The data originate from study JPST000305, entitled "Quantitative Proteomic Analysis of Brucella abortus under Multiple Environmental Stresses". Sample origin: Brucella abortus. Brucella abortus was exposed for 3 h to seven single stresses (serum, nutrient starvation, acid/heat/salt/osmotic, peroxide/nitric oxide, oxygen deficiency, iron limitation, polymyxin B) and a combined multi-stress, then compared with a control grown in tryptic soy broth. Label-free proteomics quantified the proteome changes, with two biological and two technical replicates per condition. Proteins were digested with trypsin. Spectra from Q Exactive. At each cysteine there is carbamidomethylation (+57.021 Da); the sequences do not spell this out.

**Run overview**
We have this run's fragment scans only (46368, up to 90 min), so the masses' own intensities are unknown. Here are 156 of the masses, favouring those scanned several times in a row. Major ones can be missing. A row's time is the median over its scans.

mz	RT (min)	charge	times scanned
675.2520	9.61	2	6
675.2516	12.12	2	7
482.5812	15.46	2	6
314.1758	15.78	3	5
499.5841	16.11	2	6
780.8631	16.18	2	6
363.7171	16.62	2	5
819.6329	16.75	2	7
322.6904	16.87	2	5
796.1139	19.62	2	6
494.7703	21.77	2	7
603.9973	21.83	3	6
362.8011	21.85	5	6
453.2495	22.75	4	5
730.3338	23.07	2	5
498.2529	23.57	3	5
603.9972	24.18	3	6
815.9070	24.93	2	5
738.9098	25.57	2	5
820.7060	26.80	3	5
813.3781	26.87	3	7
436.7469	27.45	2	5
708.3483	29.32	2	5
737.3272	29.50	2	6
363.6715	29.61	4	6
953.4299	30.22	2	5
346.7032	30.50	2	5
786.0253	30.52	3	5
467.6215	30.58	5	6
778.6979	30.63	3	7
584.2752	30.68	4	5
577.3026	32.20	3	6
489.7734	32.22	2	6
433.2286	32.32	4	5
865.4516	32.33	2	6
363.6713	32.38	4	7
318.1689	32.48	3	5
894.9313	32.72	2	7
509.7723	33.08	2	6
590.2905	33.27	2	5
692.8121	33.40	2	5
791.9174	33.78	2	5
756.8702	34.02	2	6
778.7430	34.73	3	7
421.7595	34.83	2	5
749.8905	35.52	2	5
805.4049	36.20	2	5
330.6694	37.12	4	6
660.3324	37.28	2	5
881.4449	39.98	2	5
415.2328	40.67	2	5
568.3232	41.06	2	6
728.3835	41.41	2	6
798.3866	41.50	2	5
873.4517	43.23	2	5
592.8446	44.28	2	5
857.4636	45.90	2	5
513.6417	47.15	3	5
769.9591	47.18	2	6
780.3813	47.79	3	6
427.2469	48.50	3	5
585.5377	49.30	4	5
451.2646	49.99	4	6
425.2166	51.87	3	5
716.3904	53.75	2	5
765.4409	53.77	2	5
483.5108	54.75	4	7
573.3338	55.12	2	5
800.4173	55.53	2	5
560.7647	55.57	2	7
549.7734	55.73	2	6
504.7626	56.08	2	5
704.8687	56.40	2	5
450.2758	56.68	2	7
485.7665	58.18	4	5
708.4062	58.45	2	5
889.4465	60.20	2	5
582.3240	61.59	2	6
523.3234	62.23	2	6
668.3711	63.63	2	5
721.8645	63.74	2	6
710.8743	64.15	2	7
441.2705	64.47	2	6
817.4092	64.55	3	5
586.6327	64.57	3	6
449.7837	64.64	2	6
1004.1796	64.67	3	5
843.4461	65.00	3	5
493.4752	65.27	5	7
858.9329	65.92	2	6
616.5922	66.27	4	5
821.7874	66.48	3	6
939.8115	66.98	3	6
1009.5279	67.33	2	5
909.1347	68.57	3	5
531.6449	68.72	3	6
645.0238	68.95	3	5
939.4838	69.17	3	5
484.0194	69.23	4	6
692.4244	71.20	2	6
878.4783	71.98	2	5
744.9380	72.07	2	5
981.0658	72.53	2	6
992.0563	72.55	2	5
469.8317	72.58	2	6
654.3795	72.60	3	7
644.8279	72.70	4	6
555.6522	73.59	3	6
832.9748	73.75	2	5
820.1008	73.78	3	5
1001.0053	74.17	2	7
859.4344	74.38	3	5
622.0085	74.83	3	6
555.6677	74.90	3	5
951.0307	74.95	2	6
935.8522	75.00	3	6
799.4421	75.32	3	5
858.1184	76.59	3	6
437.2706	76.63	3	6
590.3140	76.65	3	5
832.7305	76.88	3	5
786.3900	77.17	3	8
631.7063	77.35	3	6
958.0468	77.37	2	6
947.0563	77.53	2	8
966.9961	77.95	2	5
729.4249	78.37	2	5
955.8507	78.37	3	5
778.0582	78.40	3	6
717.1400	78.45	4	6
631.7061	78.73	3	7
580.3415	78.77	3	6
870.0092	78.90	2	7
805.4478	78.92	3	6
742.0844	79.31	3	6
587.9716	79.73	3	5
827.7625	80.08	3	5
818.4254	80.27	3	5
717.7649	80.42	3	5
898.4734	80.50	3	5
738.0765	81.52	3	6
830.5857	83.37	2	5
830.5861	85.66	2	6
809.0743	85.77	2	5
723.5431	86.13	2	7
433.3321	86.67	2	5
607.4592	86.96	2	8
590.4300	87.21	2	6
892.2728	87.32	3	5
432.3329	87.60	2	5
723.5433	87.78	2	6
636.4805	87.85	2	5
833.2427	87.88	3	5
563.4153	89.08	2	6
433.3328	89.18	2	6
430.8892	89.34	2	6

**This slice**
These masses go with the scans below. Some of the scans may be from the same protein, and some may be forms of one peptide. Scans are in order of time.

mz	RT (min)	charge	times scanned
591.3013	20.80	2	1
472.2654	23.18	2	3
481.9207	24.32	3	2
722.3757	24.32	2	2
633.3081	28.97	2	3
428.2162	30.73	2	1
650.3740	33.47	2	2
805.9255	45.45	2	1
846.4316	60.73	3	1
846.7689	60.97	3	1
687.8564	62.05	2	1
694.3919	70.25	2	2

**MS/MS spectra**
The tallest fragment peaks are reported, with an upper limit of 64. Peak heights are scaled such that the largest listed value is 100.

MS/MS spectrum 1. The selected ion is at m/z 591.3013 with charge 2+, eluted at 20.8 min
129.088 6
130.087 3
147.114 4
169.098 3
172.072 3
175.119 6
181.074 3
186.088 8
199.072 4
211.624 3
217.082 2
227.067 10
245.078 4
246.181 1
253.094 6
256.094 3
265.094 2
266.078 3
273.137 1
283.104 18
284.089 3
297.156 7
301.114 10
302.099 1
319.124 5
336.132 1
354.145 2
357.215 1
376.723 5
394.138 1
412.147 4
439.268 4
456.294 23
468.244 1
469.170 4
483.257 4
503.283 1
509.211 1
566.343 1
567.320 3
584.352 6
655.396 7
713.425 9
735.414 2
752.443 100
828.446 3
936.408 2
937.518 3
Likeliest peptide: EDGQPAQPAIR (confident, 99%)
From: Uncharacterized protein (BruAb1_1666, Q57BJ9)
Ions assigned: 175.119 -> y1, 456.294 -> y4, 584.352 -> y5, 655.396 -> y6, 752.443 -> y7, 376.723 -> y7^2, 937.518 -> y9, 245.078 -> b2, 302.099 -> b3, 439.268 -> y4-NH3, 735.414 -> y7-NH3, 227.067 -> b2-H2O, 284.089 -> b3-H2O, 412.147 -> b4-H2O, 217.082 -> a2, 169.098 -> internal-PA, 186.088 -> internal-GQ, 297.156 -> internal-QPA, 301.114 -> internal-DGQ
Probably mixed in: SEHDPIEQVK [z=2] - 147.114 -> y1, 246.181 -> y2, 469.170 -> b4, 503.283 -> y4, 713.425 -> y6, 828.446 -> y7, 936.408 -> b8

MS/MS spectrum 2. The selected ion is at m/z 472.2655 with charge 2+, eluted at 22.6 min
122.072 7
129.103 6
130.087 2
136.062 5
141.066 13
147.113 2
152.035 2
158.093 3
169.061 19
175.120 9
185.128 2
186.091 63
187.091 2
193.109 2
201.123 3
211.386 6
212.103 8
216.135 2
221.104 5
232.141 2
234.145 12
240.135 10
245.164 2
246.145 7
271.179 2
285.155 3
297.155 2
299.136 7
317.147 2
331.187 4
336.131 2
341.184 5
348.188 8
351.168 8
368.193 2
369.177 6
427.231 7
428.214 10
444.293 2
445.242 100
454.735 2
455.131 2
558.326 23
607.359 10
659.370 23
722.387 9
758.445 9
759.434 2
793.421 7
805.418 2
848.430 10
Likeliest peptide: ANVTIPNSK (confident, 99%)
From: Uncharacterized protein (BruAb1_1666, Q57BJ9)
Ions assigned: 147.113 -> y1, 234.145 -> y2, 348.188 -> y3, 445.242 -> y4, 558.326 -> y5, 659.370 -> y6, 758.445 -> y7, 285.155 -> b3, 129.103 -> y1-H2O, 130.087 -> y1-NH3, 216.135 -> y2-H2O, 427.231 -> y4-H2O, 428.214 -> y4-NH3, 169.061 -> b2-NH3, 368.193 -> b4-H2O, 369.177 -> b4-NH3, 158.093 -> a2, 201.123 -> internal-VT, 212.103 -> internal-PN, 299.136 -> internal-PNS

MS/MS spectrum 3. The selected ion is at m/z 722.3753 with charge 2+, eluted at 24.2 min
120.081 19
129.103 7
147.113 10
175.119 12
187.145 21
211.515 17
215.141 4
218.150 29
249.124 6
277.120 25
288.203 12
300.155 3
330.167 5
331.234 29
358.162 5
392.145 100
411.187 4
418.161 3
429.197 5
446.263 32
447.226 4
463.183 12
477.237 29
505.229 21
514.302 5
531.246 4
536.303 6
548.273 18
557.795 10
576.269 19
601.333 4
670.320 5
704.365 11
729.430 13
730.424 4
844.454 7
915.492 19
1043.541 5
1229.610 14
Likeliest peptide: TIDAQADKSPELR (confident, 99%)
From: Uncharacterized protein (BruAb1_1666, Q57BJ9)
Ions assigned: 175.119 -> y1, 288.203 -> y2, 514.302 -> y4, 601.333 -> y5, 729.430 -> y6, 844.454 -> y7, 915.492 -> y8, 1043.541 -> y9, 557.795 -> y10^2, 1229.610 -> y11, 215.141 -> b2, 330.167 -> b3, 187.145 -> a2, 300.155 -> internal-IDA

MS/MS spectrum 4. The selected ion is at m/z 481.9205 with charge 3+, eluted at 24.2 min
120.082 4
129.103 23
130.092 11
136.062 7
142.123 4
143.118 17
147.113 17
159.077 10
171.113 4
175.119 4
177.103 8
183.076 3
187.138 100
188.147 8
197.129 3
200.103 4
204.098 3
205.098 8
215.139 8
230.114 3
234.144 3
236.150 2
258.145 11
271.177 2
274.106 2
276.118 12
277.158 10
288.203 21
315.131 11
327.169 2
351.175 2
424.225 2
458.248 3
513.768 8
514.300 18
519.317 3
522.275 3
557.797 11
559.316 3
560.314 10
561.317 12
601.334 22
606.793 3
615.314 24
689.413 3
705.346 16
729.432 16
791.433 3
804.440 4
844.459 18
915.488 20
Same neutral mass as scan 3, at another charge and at about the same time. The peaks in common include scan 3's y1, y2, y4, y5, y6, y7, y8 and y10^2.
Likeliest peptide: TIDAQADKSPELR (confident, 99%)
From: Uncharacterized protein (BruAb1_1666, Q57BJ9)
Ions assigned: 175.119 -> y1, 288.203 -> y2, 514.300 -> y4, 601.334 -> y5, 729.432 -> y6, 844.459 -> y7, 915.488 -> y8, 458.248 -> y8^2, 522.275 -> y9^2, 557.797 -> y10^2, 615.314 -> y11^2, 215.139 -> b2, 271.177 -> y2-NH3, 513.768 -> y9-NH3^2, 606.793 -> y11-NH3^2, 197.129 -> b2-H2O, 315.131 -> internal-DAQ

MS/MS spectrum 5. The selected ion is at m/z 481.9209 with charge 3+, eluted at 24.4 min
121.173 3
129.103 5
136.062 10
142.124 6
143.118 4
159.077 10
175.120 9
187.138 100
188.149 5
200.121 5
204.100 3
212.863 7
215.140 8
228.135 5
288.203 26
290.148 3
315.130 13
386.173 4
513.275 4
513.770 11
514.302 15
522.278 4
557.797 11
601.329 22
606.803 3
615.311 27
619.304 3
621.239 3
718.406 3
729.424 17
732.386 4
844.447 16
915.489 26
The same precursor as scan 4 and at about the same time. Recurring here: scan 4's y4, y5, y6, y7, y8, y9^2, y10^2 and y11^2.
Likeliest peptide: TIDAQADKSPELR (confident, 99%)
From: Uncharacterized protein (BruAb1_1666, Q57BJ9)
Ions assigned: 175.120 -> y1, 288.203 -> y2, 514.302 -> y4, 601.329 -> y5, 729.424 -> y6, 844.447 -> y7, 915.489 -> y8, 522.278 -> y9^2, 557.797 -> y10^2, 615.311 -> y11^2, 215.140 -> b2, 200.121 -> y3-H2O^2, 513.275 -> y9-H2O^2, 513.770 -> y9-NH3^2, 606.803 -> y11-NH3^2, 315.130 -> internal-DAQ

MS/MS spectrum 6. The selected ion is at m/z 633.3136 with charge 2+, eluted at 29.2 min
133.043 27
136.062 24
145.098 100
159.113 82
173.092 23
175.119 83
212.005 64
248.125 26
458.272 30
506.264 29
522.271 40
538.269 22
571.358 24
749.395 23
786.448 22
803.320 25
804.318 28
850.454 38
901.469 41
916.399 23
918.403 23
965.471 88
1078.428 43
Likeliest peptide: TAQDTNLSLM(+15.99)R (confident, 99%)
From: Uncharacterized protein (BruAb1_1666, Q57BJ9)
Ions assigned: 175.119 -> y1, 522.271 -> y4, 749.395 -> y6, 850.454 -> y7, 965.471 -> y8, 173.092 -> b2, 458.272 -> y4-CH4SO, 571.358 -> y5-CH4SO, 786.448 -> y7-CH4SO, 901.469 -> y8-CH4SO, 538.269 -> y9-H2O^2, 145.098 -> a2

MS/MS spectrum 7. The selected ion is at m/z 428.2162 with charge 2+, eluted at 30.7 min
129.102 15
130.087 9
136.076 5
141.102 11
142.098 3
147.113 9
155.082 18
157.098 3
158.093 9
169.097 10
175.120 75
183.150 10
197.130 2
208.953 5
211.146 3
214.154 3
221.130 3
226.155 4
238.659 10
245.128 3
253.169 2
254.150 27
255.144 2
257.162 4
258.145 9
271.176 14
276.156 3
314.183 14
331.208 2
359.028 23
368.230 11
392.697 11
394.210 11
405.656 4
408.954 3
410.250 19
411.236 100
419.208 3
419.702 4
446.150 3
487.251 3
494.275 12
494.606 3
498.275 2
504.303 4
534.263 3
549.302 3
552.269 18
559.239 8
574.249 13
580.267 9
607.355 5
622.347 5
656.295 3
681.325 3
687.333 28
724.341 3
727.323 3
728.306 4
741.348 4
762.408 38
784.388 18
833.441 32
Likeliest peptide: not identified

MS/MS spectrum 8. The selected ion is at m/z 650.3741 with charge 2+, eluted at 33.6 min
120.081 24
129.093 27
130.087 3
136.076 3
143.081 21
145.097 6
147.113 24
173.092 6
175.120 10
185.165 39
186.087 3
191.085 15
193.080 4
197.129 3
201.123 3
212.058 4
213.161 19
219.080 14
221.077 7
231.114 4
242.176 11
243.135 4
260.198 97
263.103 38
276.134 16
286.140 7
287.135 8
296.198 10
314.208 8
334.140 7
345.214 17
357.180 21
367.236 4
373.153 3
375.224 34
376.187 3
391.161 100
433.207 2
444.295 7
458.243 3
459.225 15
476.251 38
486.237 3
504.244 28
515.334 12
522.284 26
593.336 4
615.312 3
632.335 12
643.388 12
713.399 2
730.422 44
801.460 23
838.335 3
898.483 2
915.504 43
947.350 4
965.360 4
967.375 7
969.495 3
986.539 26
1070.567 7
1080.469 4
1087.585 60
Likeliest peptide: LVTANASQAVAVR (confident, 99%)
From: Uncharacterized protein (BruAb1_1666, Q57BJ9)
Ions assigned: 175.120 -> y1, 444.295 -> y4, 515.334 -> y5, 643.388 -> y6, 730.422 -> y7, 801.460 -> y8, 915.504 -> y9, 986.539 -> y10, 1087.585 -> y11, 213.161 -> b2, 314.208 -> b3, 713.399 -> y7-NH3, 898.483 -> y9-NH3, 1070.567 -> y11-NH3, 296.198 -> b3-H2O, 367.236 -> b4-H2O, 185.165 -> a2, 287.135 -> internal-TAN

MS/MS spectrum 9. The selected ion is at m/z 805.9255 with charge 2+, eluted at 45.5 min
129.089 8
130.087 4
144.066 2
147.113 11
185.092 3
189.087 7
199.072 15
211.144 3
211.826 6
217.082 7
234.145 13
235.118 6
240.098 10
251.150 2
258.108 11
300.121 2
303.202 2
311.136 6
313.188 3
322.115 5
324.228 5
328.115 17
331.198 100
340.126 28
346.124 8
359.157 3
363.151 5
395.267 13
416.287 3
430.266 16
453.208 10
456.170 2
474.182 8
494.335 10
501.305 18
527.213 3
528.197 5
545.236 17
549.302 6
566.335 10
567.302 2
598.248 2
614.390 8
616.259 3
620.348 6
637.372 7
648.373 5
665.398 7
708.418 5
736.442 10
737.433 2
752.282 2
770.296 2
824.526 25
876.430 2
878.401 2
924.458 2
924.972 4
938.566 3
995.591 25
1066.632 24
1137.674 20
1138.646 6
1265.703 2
Likeliest peptide: DTEQAAGNPLIAVPSK (confident, 99%)
From: Uncharacterized protein (BruAb1_1666, Q57BJ9)
Ions assigned: 147.113 -> y1, 234.145 -> y2, 331.198 -> y3, 430.266 -> y4, 501.305 -> y5, 614.390 -> y6, 824.526 -> y8, 938.566 -> y9, 995.591 -> y10, 1066.632 -> y11, 1137.674 -> y12, 217.082 -> b2, 346.124 -> b3, 474.182 -> b4, 616.259 -> b6, 130.087 -> y1-NH3, 313.188 -> y3-H2O, 199.072 -> b2-H2O, 328.115 -> b3-H2O, 456.170 -> b4-H2O, 527.213 -> b5-H2O, 528.197 -> b5-NH3, 598.248 -> b6-H2O, 770.296 -> b8-NH3, 189.087 -> a2, 185.092 -> internal-PS, 211.144 -> internal-PL, 240.098 -> internal-EQ-H2O, 258.108 -> internal-EQ, 324.228 -> internal-PLI, 359.157 -> internal-TEQ, 395.267 -> internal-PLIA, 494.335 -> internal-PLIAV
Probably mixed in: SDHIIPHFQNDAGHNAIEIGVK [z=3] - 303.202 -> y3, 340.126 -> b3, 416.287 -> y4, 453.208 -> b4

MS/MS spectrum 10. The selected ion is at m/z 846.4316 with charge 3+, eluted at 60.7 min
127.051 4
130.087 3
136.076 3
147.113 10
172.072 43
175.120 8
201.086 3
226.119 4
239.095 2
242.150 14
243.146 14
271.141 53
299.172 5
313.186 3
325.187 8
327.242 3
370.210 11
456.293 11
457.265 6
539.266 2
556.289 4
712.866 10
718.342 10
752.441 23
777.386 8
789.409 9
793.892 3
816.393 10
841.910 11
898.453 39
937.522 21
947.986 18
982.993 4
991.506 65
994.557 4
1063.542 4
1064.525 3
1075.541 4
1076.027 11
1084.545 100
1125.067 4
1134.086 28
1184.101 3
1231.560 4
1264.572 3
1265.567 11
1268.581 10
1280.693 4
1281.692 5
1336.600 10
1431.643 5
Compared with scan 1, this peptide measures about 1355.68 Da heavier. Shared peaks include scan 1's y1, y4, y7 and y9.
Likeliest peptide: GNVVWSVIEESREDGQPAQPAIR (confident, 99%)
From: Uncharacterized protein (BruAb1_1666, Q57BJ9)
Ions assigned: 175.120 -> y1, 456.293 -> y4, 752.441 -> y7, 937.522 -> y9, 712.866 -> y13^2, 777.386 -> y14^2, 841.910 -> y15^2, 898.453 -> y16^2, 947.986 -> y17^2, 991.506 -> y18^2, 1084.545 -> y19^2, 1134.086 -> y20^2, 789.409 -> y21^3, 172.072 -> b2, 271.141 -> b3, 370.210 -> b4, 556.289 -> b5, 982.993 -> y18-NH3^2, 1075.541 -> y19-H2O^2, 1076.027 -> y19-NH3^2, 1125.067 -> y20-H2O^2, 539.266 -> b5-NH3, 243.146 -> a3, 226.119 -> internal-QP, 313.186 -> internal-NVV

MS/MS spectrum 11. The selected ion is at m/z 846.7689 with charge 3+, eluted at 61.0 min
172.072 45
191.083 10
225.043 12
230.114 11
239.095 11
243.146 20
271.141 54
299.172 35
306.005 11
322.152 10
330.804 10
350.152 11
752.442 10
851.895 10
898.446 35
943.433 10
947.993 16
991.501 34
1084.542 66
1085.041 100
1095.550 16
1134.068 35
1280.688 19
Likeliest peptide: GNVVWSVIEESREDGQPAQPAIR as its M+1 isotope (fairly confident, 90%)
From: Uncharacterized protein (BruAb1_1666, Q57BJ9)
Ions assigned: 752.442 -> y7, 898.446 -> y16^2, 947.993 -> y17^2, 991.501 -> y18^2, 1084.542 -> y19^2, 1134.068 -> y20^2, 172.072 -> b2, 271.141 -> b3, 1095.550 -> b10-H2O, 243.146 -> a3, 1085.041 -> y19^2 isotope

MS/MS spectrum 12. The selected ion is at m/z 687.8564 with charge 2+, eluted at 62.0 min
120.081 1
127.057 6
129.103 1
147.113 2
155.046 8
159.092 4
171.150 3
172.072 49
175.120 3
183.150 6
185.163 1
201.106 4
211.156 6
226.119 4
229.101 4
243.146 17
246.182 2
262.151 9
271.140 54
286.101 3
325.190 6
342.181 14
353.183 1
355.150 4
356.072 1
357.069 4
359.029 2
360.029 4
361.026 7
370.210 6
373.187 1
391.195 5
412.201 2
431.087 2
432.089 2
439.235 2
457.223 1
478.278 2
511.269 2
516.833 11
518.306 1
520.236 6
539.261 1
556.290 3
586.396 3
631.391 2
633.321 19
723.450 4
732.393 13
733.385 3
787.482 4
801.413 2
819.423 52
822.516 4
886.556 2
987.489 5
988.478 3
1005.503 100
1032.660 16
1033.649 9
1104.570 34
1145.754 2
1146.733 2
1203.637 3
Relative to scan 10, this peptide measures about 1162.57 Da lighter. Shared peaks include scan 10's b2, b3, b4, b5 and y1.
Likeliest peptide: GNVVWSVIEESR (confident, 99%)
From: Uncharacterized protein (BruAb1_1666, Q57BJ9)
Ions assigned: 175.120 -> y1, 262.151 -> y2, 391.195 -> y3, 520.236 -> y4, 633.321 -> y5, 732.393 -> y6, 819.423 -> y7, 1005.503 -> y8, 1104.570 -> y9, 1203.637 -> y10, 172.072 -> b2, 271.140 -> b3, 370.210 -> b4, 556.290 -> b5, 373.187 -> y3-H2O, 801.413 -> y7-H2O, 987.489 -> y8-H2O, 988.478 -> y8-NH3, 155.046 -> b2-NH3, 353.183 -> b4-NH3, 539.261 -> b5-NH3, 243.146 -> a3, 159.092 -> imm W
Probably mixed in: MPLPLVHALGVVK [z=2] - 147.113 -> y1, 229.101 -> b2, 246.182 -> y2, 439.235 -> b4, 586.396 -> y6, 723.450 -> y7, 822.516 -> y8, 1032.660 -> y10

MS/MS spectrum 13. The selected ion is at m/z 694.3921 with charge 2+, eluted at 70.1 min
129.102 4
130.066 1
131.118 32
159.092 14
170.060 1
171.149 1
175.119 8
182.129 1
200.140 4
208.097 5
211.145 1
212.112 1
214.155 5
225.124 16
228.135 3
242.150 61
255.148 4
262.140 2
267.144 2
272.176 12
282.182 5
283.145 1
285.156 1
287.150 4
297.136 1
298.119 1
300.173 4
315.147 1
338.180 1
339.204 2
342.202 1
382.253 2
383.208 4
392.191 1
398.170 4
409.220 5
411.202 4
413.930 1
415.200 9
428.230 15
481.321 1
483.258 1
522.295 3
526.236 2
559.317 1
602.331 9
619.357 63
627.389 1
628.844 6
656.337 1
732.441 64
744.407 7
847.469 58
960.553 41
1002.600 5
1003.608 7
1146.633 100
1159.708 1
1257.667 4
Likeliest peptide: LQWIDIPIAYR (confident, 99%)
From: Uncharacterized protein (BruAb1_1666, Q57BJ9)
Ions assigned: 175.119 -> y1, 338.180 -> y2, 409.220 -> y3, 619.357 -> y5, 732.441 -> y6, 847.469 -> y7, 960.553 -> y8, 1146.633 -> y9, 242.150 -> b2, 428.230 -> b3, 656.337 -> b5, 392.191 -> y3-NH3, 602.331 -> y5-NH3, 1257.667 -> y10-NH3, 628.844 -> y10-H2O^2, 225.124 -> b2-NH3, 411.202 -> b3-NH3, 214.155 -> a2, 211.145 -> internal-IP, 272.176 -> internal-WI-CO, 282.182 -> internal-PIA, 287.150 -> internal-QW-CO, 300.173 -> internal-WI, 315.147 -> internal-QW, 342.202 -> internal-IDI, 415.200 -> internal-WID, 159.092 -> imm W

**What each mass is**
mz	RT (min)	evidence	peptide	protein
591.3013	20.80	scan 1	EDGQPAQPAIR	Uncharacterized protein (Q57BJ9)
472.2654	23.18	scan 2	ANVTIPNSK	Uncharacterized protein (Q57BJ9)
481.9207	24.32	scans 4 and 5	TIDAQADKSPELR	Uncharacterized protein (Q57BJ9)
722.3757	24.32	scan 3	TIDAQADKSPELR	Uncharacterized protein (Q57BJ9)
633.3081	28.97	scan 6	TAQDTNLSLM(+15.99)R	Uncharacterized protein (Q57BJ9)
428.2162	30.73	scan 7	unlabelled	-
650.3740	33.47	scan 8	LVTANASQAVAVR	Uncharacterized protein (Q57BJ9)
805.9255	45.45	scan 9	DTEQAAGNPLIAVPSK	Uncharacterized protein (Q57BJ9)
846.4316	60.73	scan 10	GNVVWSVIEESREDGQPAQPAIR	Uncharacterized protein (Q57BJ9)
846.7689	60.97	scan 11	GNVVWSVIEESREDGQPAQPAIR as its M+1 isotope	Uncharacterized protein (Q57BJ9)
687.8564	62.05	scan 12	GNVVWSVIEESR	Uncharacterized protein (Q57BJ9)
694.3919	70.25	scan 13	LQWIDIPIAYR	Uncharacterized protein (Q57BJ9)

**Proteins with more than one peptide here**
- Scans 1, 2, 3, 4, 5, 6, 8, 9, 10, 11, 12 and 13: 9 peptides of Uncharacterized protein (BruAb1_1666, Q57BJ9). These scans cover residues 11-23, 38-50, 310-341, 387-402, 417-427 and 429-439 of its 465 residues.